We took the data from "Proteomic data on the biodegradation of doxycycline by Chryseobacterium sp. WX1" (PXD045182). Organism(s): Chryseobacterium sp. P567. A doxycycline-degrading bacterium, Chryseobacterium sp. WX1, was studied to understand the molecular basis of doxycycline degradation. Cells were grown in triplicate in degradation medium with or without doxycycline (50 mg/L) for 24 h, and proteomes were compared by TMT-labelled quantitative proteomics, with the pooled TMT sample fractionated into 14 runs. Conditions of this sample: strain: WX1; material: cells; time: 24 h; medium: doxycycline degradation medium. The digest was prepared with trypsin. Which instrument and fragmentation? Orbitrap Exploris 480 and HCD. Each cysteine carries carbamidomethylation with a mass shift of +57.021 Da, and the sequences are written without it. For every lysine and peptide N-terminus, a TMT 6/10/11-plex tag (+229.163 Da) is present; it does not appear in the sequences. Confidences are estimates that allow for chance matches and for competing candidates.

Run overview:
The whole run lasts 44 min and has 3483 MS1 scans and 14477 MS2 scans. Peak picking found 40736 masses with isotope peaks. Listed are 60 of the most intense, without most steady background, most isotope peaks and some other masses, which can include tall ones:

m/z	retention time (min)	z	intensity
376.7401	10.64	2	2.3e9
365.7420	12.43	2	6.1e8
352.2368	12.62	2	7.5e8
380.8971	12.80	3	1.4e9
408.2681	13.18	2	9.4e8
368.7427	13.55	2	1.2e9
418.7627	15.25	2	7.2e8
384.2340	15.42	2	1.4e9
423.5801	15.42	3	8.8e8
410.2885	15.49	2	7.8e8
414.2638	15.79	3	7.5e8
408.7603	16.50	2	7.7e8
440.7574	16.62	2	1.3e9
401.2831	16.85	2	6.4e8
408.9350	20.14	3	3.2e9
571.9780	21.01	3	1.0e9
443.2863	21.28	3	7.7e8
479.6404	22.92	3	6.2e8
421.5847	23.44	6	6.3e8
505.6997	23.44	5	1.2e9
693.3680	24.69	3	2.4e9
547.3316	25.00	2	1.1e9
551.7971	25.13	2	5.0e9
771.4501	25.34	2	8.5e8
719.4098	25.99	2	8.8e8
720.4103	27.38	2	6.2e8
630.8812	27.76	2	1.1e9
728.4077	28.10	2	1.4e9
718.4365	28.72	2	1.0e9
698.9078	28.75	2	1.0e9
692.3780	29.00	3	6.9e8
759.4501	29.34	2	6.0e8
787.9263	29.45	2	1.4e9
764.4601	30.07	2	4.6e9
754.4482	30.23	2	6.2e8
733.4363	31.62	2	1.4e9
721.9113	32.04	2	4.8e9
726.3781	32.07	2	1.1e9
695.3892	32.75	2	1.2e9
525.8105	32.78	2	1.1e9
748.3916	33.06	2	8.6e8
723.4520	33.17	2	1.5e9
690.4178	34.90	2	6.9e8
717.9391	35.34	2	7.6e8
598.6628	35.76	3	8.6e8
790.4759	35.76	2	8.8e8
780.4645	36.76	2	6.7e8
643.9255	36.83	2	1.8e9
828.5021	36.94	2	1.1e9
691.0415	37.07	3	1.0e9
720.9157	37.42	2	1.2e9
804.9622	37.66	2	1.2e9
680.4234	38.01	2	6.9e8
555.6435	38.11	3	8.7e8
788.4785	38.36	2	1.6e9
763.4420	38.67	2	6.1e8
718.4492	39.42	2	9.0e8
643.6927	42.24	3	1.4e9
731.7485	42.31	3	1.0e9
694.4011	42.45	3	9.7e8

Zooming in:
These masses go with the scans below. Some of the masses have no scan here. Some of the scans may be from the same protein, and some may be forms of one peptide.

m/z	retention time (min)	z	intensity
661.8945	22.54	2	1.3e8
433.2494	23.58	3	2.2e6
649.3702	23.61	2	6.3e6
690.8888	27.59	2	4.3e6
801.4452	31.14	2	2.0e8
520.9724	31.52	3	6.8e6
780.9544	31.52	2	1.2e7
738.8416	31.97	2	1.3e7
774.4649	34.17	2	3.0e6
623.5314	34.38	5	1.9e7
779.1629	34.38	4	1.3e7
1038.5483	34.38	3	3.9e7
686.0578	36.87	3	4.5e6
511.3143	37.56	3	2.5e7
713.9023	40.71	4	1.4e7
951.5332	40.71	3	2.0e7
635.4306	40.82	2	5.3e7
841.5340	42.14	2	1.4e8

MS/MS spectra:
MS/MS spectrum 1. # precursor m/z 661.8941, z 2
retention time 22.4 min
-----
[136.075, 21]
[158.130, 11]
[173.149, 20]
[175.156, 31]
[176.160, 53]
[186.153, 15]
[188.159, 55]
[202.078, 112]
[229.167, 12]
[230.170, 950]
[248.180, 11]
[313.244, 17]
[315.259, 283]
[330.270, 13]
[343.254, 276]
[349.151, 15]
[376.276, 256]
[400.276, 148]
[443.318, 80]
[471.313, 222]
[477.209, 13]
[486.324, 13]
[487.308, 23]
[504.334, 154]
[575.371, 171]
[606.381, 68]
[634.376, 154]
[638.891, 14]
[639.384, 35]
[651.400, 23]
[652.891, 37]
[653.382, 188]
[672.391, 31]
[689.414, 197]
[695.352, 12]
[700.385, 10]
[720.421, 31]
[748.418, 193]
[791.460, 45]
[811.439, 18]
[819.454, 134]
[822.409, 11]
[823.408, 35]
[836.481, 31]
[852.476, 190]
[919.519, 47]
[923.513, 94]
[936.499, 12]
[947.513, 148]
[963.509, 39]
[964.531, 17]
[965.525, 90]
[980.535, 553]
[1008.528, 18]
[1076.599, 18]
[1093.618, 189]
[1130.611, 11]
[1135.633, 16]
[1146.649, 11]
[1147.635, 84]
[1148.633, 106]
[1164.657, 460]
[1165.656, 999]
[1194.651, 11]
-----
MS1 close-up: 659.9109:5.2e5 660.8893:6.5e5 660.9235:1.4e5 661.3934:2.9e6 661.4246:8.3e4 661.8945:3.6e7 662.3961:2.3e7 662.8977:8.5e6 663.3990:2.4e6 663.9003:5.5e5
Call: IGAYNAQK [99%]
Protein: GLPGLI family protein (QX233_06515, A0AAJ1R226, Chryseobacterium gambrini)
Annotation:
- 376.276: y1
- 504.334: y2
- 575.371: y3
- 689.414: y4
- 852.476: y5
- 923.513: y6
- 980.535: y7
- 343.254: b1
- 400.276: b2
- 471.313: b3
- 634.376: b4
- 748.418: b5
- 819.454: b6
- 947.513: b7
- 486.324: y2-H2O
- 487.308: y2-NH3
- 672.391: y4-NH3
- 963.509: y7-NH3
- 315.259: a1
- 443.318: a3
- 606.381: a4
- 720.421: a5
- 791.460: a6
- 919.519: a7
- 652.891: p-H2O^2
- 653.382: p-NH3^2
- 349.151: int AYN
- 477.209: int YNAQ
- 136.075: immonium Y
- 230.170: whole tag

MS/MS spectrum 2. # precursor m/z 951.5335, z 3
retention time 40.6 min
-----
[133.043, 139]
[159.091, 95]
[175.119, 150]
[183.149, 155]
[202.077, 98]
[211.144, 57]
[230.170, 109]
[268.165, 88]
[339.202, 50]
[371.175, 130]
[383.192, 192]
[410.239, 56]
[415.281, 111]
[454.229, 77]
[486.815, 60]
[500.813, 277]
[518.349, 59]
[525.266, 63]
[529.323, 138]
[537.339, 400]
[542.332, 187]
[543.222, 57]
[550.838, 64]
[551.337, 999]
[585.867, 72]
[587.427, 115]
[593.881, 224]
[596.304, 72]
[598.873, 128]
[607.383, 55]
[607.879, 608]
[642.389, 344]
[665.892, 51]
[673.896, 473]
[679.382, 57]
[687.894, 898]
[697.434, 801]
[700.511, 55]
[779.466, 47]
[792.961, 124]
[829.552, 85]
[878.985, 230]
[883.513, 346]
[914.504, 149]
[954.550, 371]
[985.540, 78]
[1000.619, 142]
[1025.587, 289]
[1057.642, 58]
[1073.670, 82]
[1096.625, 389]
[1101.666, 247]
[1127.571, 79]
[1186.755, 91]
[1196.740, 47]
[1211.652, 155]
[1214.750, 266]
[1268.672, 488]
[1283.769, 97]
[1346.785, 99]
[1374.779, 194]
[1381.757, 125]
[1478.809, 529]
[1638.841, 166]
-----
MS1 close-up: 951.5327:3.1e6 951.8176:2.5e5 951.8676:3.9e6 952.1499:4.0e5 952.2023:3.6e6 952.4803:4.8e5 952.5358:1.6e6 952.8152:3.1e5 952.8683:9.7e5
Call: KIEGNTICPLGDAAAWPVAAAIR [99%]
Protein: NADH-quinone oxidoreductase subunit F (nuoF, A0A1Z3W898, Chryseobacterium indologenes)
Annotation:
- 175.119: y1
- 697.434: y7
- 883.513: y8
- 954.550: y9
- 1025.587: y10
- 1096.625: y11
- 1211.652: y12
- 1268.672: y13
- 1381.757: y14
- 1478.809: y15
- 1638.841: y16
- 587.427: b1
- 700.511: b2
- 829.552: b3
- 415.281: b3^2
- 1000.619: b5
- 500.813: b5^2
- 1101.666: b6
- 551.337: b6^2
- 1214.750: b7
- 607.879: b7^2
- 1374.779: b8
- 687.894: b8^2
- 792.961: b10^2
- 878.985: b12^2
- 914.504: b13^2
- 985.540: b15^2
- 542.332: b6-H2O^2
- 1196.740: b7-H2O
- 598.873: b7-H2O^2
- 679.382: b8-NH3^2
- 1073.670: a6
- 1186.755: a7
- 1346.785: a8
- 183.149: int PL-CO
- 211.144: int PL
- 268.165: int PLG
- 339.202: int PVAA
- 371.175: int ICP
- 383.192: int PLGD
- 410.239: int PVAAA
- 454.229: int PLGDA
- 525.266: int PLGDAA
- 133.043: immonium C(cam)
- 159.091: immonium W
- 230.170: whole tag

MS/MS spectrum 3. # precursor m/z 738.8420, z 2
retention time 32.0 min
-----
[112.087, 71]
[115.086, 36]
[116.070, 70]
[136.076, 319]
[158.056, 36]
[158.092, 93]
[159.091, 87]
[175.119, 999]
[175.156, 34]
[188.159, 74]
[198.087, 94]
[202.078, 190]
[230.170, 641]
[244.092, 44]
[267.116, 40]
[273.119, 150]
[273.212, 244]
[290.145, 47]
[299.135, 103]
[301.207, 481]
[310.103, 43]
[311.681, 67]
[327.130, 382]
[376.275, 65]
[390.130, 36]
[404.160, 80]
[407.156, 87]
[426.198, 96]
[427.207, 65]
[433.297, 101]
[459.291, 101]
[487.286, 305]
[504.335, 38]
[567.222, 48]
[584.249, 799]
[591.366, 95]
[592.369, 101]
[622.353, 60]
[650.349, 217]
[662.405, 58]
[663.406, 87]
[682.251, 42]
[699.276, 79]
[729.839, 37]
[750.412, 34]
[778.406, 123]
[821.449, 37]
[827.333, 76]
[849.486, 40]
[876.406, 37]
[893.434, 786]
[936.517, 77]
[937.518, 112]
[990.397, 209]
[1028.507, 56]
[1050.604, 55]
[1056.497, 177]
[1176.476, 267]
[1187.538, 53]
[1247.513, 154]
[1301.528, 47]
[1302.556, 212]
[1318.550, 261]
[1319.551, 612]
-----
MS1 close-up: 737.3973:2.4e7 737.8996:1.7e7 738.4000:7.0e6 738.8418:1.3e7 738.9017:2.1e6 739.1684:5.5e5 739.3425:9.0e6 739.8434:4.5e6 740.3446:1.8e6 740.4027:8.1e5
Call: AWYQDYMDR [99%]
Protein: LTA synthase family protein (EU348_05520, A0A411DK09, Chryseobacterium indologenes)
Annotation:
- 175.119: y1
- 290.145: y2
- 584.249: y4
- 699.276: y5
- 827.333: y6
- 990.397: y7
- 1176.476: y8
- 301.207: b1
- 487.286: b2
- 650.349: b3
- 778.406: b4
- 893.434: b5
- 1056.497: b6
- 1187.538: b7
- 1302.556: b8
- 158.092: y1-NH3
- 273.119: y2-NH3
- 404.160: y3-NH3
- 567.222: y4-NH3
- 682.251: y5-NH3
- 876.406: b5-NH3
- 273.212: a1
- 459.291: a2
- 622.353: a3
- 750.412: a4
- 1028.507: a6
- 729.839: p-H2O^2
- 244.092: int QD
- 407.156: int YQD
- 112.087: immonium R-NH3
- 136.076: immonium Y
- 159.091: immonium W
- 230.170: whole tag

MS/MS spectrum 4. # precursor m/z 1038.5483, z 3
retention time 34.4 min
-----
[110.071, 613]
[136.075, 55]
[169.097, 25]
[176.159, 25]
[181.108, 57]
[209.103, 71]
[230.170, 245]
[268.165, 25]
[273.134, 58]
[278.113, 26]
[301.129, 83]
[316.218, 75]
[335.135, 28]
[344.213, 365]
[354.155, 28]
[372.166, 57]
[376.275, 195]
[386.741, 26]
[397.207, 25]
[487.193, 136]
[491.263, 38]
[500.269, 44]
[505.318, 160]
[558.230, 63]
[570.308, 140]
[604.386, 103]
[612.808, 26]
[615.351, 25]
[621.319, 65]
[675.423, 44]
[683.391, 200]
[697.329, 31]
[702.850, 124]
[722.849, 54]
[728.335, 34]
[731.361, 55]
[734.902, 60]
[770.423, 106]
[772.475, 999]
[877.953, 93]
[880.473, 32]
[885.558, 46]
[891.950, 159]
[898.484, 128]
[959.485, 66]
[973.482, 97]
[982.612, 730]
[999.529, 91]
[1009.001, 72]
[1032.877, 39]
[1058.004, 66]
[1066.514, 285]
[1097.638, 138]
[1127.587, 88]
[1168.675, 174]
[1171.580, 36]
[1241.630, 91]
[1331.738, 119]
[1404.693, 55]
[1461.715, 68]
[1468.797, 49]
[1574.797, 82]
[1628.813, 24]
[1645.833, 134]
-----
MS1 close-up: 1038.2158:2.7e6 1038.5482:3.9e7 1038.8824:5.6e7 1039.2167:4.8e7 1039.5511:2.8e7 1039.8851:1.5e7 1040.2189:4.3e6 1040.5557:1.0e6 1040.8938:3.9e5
Call: NPELSQTQNYGLAHYADPIPAVEK [99%]
Protein: NADH-quinone oxidoreductase subunit F (nuoF, A0A1Z3W898, Chryseobacterium indologenes)
Annotation:
- 376.275: y1
- 505.318: y2
- 604.386: y3
- 675.423: y4
- 772.475: y5
- 386.741: y5^2
- 885.558: y6
- 982.612: y7
- 1097.638: y8
- 1168.675: y9
- 1331.738: y10
- 1468.797: y11
- 734.902: y11^2
- 344.213: b1
- 570.308: b3
- 683.391: b4
- 770.423: b5
- 898.484: b6
- 999.529: b7
- 1127.587: b8
- 1241.630: b9
- 1404.693: b10
- 1461.715: b11
- 1574.797: b12
- 1645.833: b13
- 891.950: b14^2
- 973.482: b15^2
- 1009.001: b16^2
- 1066.514: b17^2
- 1171.580: b19^2
- 880.473: b6-H2O
- 1628.813: b13-NH3
- 1058.004: b17-NH3^2
- 316.218: a1
- 1032.877: p-NH3^3
- 169.097: int PA
- 181.108: int AH-CO
- 209.103: int AH
- 268.165: int PAV
- 273.134: int HY-CO
- 278.113: int NY
- 301.129: int HY
- 335.135: int NYG
- 372.166: int AHY
- 397.207: int ADPI
- 487.193: int HYAD
- 110.071: immonium H
- 136.075: immonium Y
- 230.170: whole tag

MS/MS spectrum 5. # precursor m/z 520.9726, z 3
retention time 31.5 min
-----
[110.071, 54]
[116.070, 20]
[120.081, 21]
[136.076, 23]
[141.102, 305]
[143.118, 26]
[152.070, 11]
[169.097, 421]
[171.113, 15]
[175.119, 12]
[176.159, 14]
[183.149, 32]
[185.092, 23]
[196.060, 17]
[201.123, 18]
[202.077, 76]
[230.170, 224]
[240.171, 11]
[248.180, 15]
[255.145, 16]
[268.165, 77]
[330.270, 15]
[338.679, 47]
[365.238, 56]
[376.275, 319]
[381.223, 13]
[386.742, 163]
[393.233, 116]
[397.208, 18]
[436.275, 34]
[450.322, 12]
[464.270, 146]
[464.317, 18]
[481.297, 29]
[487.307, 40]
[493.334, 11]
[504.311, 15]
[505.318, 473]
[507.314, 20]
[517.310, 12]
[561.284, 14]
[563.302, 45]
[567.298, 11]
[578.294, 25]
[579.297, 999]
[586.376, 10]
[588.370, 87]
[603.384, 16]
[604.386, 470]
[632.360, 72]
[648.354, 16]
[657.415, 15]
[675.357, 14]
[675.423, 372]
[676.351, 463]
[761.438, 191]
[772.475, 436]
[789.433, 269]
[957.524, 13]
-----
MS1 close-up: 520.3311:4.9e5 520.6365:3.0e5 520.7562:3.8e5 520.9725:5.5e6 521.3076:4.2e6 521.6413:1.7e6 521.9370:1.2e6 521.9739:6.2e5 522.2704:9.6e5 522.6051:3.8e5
Compared with scan 4, this peptide measures about 1552.73 Da lighter. Recurring here: that scan's y1, y2, y3, y4, y5 and y5^2.
Call: YADPIPAVEK [99%]
Protein: NADH-quinone oxidoreductase subunit F (nuoF, A0A1Z3W898, Chryseobacterium indologenes)
Annotation:
- 376.275: y1
- 505.318: y2
- 604.386: y3
- 675.423: y4
- 772.475: y5
- 386.742: y5^2
- 393.233: b1
- 464.270: b2
- 579.297: b3
- 676.351: b4
- 789.433: b5
- 957.524: b7
- 487.307: y2-H2O
- 586.376: y3-H2O
- 657.415: y4-H2O
- 561.284: b3-H2O
- 365.238: a1
- 436.275: a2
- 648.354: a4
- 761.438: a5
- 141.102: int PA-CO
- 143.118: int AV-CO
- 169.097: int PA
- 171.113: int AV
- 268.165: int PAV
- 397.208: int ADPI
- 136.076: immonium Y
- 230.170: whole tag

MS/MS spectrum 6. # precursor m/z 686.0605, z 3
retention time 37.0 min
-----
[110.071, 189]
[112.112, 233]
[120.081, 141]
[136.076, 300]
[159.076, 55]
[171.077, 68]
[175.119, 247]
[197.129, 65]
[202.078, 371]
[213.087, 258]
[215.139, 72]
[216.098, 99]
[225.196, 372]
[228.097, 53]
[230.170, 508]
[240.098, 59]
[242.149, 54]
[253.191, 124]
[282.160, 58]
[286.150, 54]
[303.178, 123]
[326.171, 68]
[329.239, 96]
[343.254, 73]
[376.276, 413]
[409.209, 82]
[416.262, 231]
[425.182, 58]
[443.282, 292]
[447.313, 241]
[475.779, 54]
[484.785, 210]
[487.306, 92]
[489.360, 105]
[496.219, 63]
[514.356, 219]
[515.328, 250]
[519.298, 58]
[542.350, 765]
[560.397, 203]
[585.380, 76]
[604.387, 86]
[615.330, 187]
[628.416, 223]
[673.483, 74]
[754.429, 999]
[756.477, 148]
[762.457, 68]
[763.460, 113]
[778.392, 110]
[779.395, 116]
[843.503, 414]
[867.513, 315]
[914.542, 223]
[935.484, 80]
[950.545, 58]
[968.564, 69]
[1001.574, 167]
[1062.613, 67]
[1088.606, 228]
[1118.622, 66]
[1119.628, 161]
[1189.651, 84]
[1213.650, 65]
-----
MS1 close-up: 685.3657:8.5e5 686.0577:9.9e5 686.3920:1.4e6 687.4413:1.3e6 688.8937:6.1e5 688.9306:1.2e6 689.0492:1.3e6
Call: VNVPDLTSSASQIVIQR [99%]
Protein: TonB-dependent receptor (EU348_13120, A0A411DNY0, Chryseobacterium indologenes)
Annotation:
- 175.119: y1
- 303.178: y2
- 416.262: y3
- 515.328: y4
- 628.416: y5
- 756.477: y6
- 843.503: y7
- 914.542: y8
- 1001.574: y9
- 1088.606: y10
- 1189.651: y11
- 329.239: b1
- 443.282: b2
- 542.350: b3
- 754.429: b5
- 867.513: b6
- 968.564: b7
- 286.150: y2-NH3
- 950.545: b7-H2O
- 514.356: a3
- 159.076: int SA
- 197.129: int VP
- 213.087: int PD
- 215.139: int LT
- 216.098: int SQ
- 242.149: int QI
- 326.171: int PDL
- 230.170: whole tag

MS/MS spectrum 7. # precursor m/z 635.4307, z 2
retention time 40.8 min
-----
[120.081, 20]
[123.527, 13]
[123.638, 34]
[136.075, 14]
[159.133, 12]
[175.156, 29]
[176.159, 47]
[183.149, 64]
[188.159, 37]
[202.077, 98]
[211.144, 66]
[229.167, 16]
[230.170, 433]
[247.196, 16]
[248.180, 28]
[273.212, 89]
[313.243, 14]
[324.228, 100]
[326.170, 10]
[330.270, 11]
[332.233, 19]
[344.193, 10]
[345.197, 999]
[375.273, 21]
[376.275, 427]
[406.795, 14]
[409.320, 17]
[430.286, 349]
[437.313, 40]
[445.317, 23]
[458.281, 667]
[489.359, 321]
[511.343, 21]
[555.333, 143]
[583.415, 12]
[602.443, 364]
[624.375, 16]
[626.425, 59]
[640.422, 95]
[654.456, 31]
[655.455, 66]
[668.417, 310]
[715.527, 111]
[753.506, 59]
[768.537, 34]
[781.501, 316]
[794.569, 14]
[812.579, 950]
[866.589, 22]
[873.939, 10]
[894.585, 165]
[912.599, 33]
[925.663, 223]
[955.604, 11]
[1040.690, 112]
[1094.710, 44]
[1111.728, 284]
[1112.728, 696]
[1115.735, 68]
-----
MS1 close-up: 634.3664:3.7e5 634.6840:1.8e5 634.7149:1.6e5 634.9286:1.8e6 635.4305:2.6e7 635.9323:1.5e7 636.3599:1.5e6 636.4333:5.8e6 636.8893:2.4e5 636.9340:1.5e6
Call: DLPILLK [65%] / DIPLIIK [35%]
I/L variants: identical fragment masses.
Protein: TonB-dependent receptor (EU348_13120, A0A411DNY0, Chryseobacterium indologenes)
Annotation, taking the likeliest candidate:
- 376.275: y1
- 489.359: y2
- 602.443: y3
- 715.527: y4
- 812.579: y5
- 406.795: y5^2
- 925.663: y6
- 345.197: b1
- 458.281: b2
- 555.333: b3
- 668.417: b4
- 781.501: b5
- 894.585: b6
- 430.286: a2
- 640.422: a4
- 753.506: a5
- 866.589: a6
- 626.425: p-H2O^2
- 183.149: int LP-CO
- 211.144: int LP
- 324.228: int LPI
- 437.313: int LPIL
- 230.170: whole tag

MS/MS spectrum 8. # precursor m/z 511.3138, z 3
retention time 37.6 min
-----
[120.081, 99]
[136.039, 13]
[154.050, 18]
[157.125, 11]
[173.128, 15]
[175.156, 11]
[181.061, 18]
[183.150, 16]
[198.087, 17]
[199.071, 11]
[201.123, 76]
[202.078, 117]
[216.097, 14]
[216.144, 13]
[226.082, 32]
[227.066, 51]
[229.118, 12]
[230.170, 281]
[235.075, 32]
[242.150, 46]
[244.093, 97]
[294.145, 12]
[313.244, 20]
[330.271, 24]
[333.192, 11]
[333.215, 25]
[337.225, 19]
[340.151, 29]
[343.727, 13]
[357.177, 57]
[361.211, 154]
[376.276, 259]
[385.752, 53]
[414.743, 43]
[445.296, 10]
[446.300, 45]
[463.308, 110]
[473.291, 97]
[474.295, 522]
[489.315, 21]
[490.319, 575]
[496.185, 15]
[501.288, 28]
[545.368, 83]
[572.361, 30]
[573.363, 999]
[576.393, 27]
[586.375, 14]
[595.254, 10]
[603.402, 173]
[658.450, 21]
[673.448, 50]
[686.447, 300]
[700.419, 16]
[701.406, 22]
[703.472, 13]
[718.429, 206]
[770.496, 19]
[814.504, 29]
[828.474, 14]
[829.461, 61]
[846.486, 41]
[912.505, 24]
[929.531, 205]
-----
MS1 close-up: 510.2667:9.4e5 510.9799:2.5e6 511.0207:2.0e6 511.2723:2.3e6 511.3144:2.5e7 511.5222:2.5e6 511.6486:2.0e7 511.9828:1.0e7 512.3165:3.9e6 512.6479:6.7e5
Call: MLVIQDLNK [99%]
Protein: ATP-binding cassette domain-containing protein (EU348_05160, A0A411DJR6, Chryseobacterium indologenes)
Annotation:
- 376.276: y1
- 490.319: y2
- 603.402: y3
- 718.429: y4
- 846.486: y5
- 361.211: b1
- 474.295: b2
- 573.363: b3
- 686.447: b4
- 814.504: b5
- 929.531: b6
- 473.291: y2-NH3
- 700.419: y4-H2O
- 701.406: y4-NH3
- 828.474: y5-H2O
- 829.461: y5-NH3
- 414.743: y5-H2O^2
- 912.505: b6-NH3
- 333.215: a1
- 446.300: a2
- 545.368: a3
- 658.450: a4
- 201.123: int DL-CO
- 216.097: int QD-CO
- 229.118: int DL
- 242.150: int IQ
- 244.093: int QD
- 357.177: int IQD
- 230.170: whole tag

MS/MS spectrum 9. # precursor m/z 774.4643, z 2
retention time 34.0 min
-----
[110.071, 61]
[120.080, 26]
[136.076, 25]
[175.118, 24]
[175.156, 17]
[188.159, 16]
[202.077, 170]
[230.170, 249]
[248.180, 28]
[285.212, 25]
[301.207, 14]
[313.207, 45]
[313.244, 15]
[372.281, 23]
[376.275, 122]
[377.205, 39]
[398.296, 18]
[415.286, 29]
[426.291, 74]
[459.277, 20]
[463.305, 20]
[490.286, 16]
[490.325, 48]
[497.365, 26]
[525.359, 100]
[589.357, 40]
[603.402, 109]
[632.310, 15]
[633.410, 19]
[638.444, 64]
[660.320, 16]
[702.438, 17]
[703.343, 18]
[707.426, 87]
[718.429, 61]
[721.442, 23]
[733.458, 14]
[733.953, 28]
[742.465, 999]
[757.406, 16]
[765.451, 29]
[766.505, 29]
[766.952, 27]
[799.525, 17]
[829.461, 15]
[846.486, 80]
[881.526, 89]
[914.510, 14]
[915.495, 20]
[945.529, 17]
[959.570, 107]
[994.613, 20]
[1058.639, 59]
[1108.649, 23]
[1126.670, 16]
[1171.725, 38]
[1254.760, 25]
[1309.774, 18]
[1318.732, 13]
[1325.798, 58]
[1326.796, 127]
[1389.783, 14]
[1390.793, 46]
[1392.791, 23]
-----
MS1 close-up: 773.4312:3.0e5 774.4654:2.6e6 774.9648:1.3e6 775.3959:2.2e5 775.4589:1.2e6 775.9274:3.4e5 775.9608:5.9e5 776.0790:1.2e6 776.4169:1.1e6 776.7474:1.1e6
Relative to scan 8, this peptide measures about 15.99 Da heavier. The peaks in common include that scan's y1, y3, y4 and y5. Shifted by that mass: that scan's b1 to 377.205, b2 to 490.286, b3 to 589.357, b4 to 702.438, b6 to 945.529.
Call: M[Oxidation]LVIQDLNK [99%]
Protein: ATP-binding cassette domain-containing protein (EU348_05160, A0A411DJR6, Chryseobacterium indologenes)
Annotation:
- 376.275: y1
- 603.402: y3
- 718.429: y4
- 846.486: y5
- 959.570: y6
- 1058.639: y7
- 1171.725: y8
- 377.205: b1
- 490.286: b2
- 589.357: b3
- 702.438: b4
- 945.529: b6
- 829.461: y5-NH3
- 426.291: b2-CH4SO
- 525.359: b3-CH4SO
- 638.444: b4-CH4SO
- 766.505: b5-CH4SO
- 881.526: b6-CH4SO
- 994.613: b7-CH4SO
- 1108.649: b8-CH4SO
- 742.465: p-CH4SO^2
- 230.170: whole tag

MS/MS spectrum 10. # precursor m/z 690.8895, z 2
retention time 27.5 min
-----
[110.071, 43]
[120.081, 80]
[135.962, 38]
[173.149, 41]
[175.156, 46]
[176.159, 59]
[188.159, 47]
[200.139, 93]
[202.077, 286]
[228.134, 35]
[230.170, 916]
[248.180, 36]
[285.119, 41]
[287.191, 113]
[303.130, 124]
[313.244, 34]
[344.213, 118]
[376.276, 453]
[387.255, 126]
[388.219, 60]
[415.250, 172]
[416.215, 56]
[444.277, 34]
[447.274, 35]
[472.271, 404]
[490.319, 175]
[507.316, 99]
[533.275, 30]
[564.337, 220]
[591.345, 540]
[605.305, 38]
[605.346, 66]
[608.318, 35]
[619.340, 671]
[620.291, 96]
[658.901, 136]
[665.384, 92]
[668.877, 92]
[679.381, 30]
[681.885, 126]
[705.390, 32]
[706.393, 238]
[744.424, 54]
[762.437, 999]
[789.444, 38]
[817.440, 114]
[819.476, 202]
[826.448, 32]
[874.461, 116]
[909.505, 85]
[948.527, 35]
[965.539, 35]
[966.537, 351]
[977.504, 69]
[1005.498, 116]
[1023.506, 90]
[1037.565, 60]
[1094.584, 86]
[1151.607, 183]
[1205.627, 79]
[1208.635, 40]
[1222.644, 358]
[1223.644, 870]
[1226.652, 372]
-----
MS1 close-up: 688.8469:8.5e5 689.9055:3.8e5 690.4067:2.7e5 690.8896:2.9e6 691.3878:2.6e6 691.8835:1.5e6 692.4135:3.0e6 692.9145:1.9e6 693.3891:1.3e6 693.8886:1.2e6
Call: GGAGFPTGMK [99%]
Protein: NADH-quinone oxidoreductase subunit F (nuoF, A0A1Z3W898, Chryseobacterium indologenes)
Annotation:
- 376.276: y1
- 507.316: y2
- 564.337: y3
- 665.384: y4
- 762.437: y5
- 909.505: y6
- 1037.565: y8
- 1094.584: y9
- 287.191: b1
- 344.213: b2
- 415.250: b3
- 472.271: b4
- 619.340: b5
- 817.440: b7
- 874.461: b8
- 1005.498: b9
- 744.424: y5-H2O
- 387.255: a3
- 444.277: a4
- 591.345: a5
- 789.444: a7
- 977.504: a9
- 681.885: p-H2O^2
- 120.081: immonium F
- 230.170: whole tag

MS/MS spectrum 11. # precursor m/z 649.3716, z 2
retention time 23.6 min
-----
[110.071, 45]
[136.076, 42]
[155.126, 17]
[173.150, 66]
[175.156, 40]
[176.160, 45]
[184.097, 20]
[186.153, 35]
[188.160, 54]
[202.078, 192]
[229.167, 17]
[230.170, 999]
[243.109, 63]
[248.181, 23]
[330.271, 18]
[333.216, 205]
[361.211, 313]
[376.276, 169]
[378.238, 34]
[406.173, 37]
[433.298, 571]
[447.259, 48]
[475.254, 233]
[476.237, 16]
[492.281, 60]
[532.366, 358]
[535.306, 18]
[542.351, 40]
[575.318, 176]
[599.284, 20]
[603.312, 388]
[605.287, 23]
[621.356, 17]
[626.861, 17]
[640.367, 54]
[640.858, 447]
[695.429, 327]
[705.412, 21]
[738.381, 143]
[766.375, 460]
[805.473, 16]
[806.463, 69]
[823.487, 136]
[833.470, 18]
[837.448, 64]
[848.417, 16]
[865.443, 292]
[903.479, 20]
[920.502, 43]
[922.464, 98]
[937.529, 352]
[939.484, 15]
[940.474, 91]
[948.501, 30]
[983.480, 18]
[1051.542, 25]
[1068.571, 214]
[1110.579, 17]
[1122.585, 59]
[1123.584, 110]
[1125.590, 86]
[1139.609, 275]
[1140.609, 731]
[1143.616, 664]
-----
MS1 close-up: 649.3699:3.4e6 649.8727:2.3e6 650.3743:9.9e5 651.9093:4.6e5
Call: MNQYVGK [99%]
Protein: TonB-dependent receptor (EU348_13120, A0A411DNY0, Chryseobacterium indologenes)
Annotation:
- 376.276: y1
- 433.298: y2
- 532.366: y3
- 695.429: y4
- 823.487: y5
- 937.529: y6
- 361.211: b1
- 475.254: b2
- 603.312: b3
- 766.375: b4
- 865.443: b5
- 922.464: b6
- 806.463: y5-NH3
- 920.502: y6-NH3
- 848.417: b5-NH3
- 333.216: a1
- 447.259: a2
- 575.318: a3
- 738.381: a4
- 837.448: a5
- 640.367: p-H2O^2
- 640.858: p-NH3^2
- 243.109: int NQ
- 406.173: int NQY
- 136.076: immonium Y
- 230.170: whole tag

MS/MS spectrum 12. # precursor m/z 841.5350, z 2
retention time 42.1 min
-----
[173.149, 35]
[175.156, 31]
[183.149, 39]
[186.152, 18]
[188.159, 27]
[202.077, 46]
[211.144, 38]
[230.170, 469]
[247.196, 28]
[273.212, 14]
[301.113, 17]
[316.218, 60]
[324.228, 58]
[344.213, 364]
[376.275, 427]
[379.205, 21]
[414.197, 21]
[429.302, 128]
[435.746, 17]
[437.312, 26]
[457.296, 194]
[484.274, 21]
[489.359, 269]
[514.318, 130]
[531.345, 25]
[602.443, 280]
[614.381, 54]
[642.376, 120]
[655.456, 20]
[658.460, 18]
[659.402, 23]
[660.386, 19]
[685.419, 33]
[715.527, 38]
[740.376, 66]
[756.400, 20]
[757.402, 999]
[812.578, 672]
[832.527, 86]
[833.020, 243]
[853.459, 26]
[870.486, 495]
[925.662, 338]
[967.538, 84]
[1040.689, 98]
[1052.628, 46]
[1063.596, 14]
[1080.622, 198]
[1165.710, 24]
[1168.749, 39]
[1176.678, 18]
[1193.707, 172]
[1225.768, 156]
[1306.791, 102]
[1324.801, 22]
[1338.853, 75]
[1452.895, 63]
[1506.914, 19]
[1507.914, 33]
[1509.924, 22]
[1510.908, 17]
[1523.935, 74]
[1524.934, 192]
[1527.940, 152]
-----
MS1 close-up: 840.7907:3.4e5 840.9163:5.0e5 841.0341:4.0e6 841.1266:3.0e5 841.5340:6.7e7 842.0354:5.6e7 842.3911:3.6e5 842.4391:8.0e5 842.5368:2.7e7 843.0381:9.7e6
Call: NLGQDLPILLK [99%]
Protein: TonB-dependent receptor (EU348_13120, A0A411DNY0, Chryseobacterium indologenes)
Annotation:
- 376.275: y1
- 489.359: y2
- 602.443: y3
- 715.527: y4
- 812.578: y5
- 925.662: y6
- 1040.689: y7
- 1168.749: y8
- 1225.768: y9
- 1338.853: y10
- 344.213: b1
- 457.296: b2
- 514.318: b3
- 642.376: b4
- 757.402: b5
- 870.486: b6
- 967.538: b7
- 1080.622: b8
- 1193.707: b9
- 1306.791: b10
- 740.376: b5-NH3
- 853.459: b6-NH3
- 1063.596: b8-NH3
- 1176.678: b9-NH3
- 316.218: a1
- 429.302: a2
- 614.381: a4
- 1052.628: a8
- 1165.710: a9
- 832.527: p-H2O^2
- 833.020: p-NH3^2
- 183.149: int LP-CO
- 211.144: int LP
- 301.113: int GQD
- 324.228: int LPI
- 414.197: int LGQD
- 437.312: int LPIL
- 230.170: whole tag

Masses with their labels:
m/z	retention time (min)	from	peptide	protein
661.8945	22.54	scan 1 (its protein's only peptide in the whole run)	IGAYNAQK	GLPGLI family protein (A0AAJ1R226) (rests on one peptide)
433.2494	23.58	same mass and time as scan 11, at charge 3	MNQYVGK	TonB-dependent receptor (A0A411DNY0)
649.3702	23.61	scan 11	MNQYVGK	TonB-dependent receptor (A0A411DNY0)
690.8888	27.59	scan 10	GGAGFPTGMK	nuoF
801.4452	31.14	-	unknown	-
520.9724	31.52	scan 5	YADPIPAVEK	nuoF
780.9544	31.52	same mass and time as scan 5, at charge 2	YADPIPAVEK	nuoF
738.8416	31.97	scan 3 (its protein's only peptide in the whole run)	AWYQDYMDR	LTA synthase family protein (A0A411DK09) (rests on one peptide)
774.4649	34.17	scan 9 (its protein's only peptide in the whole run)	M[Oxidation]LVIQDLNK	ATP-binding cassette domain-containing protein (A0A411DJR6) (rests on one peptide)
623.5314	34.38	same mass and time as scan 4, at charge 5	NPELSQTQNYGLAHYADPIPAVEK	nuoF
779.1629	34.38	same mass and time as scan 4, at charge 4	NPELSQTQNYGLAHYADPIPAVEK	nuoF
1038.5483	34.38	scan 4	NPELSQTQNYGLAHYADPIPAVEK	nuoF
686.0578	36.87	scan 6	VNVPDLTSSASQIVIQR	TonB-dependent receptor (A0A411DNY0)
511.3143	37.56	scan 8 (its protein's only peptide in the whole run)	MLVIQDLNK	ATP-binding cassette domain-containing protein (A0A411DJR6) (rests on one peptide)
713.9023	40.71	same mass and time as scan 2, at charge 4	KIEGNTICPLGDAAAWPVAAAIR	nuoF
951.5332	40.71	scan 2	KIEGNTICPLGDAAAWPVAAAIR	nuoF
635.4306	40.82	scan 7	DLPILLK (I or L uncertain)	TonB-dependent receptor (A0A411DNY0)
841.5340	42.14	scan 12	NLGQDLPILLK	TonB-dependent receptor (A0A411DNY0)

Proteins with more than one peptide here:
- Scans 2, 4, 5 and 10: 4 peptides of NADH-quinone oxidoreductase subunit F (nuoF, A0A1Z3W898, Chryseobacterium indologenes). These scans cover residues 54-63, 393-415 and 427-450 of its 452 residues.
- Scans 6, 7, 11 and 12: 4 peptides of TonB-dependent receptor (EU348_13120, A0A411DNY0, Chryseobacterium indologenes). These scans cover residues 56-66, 116-132 and 621-627 of its 705 residues.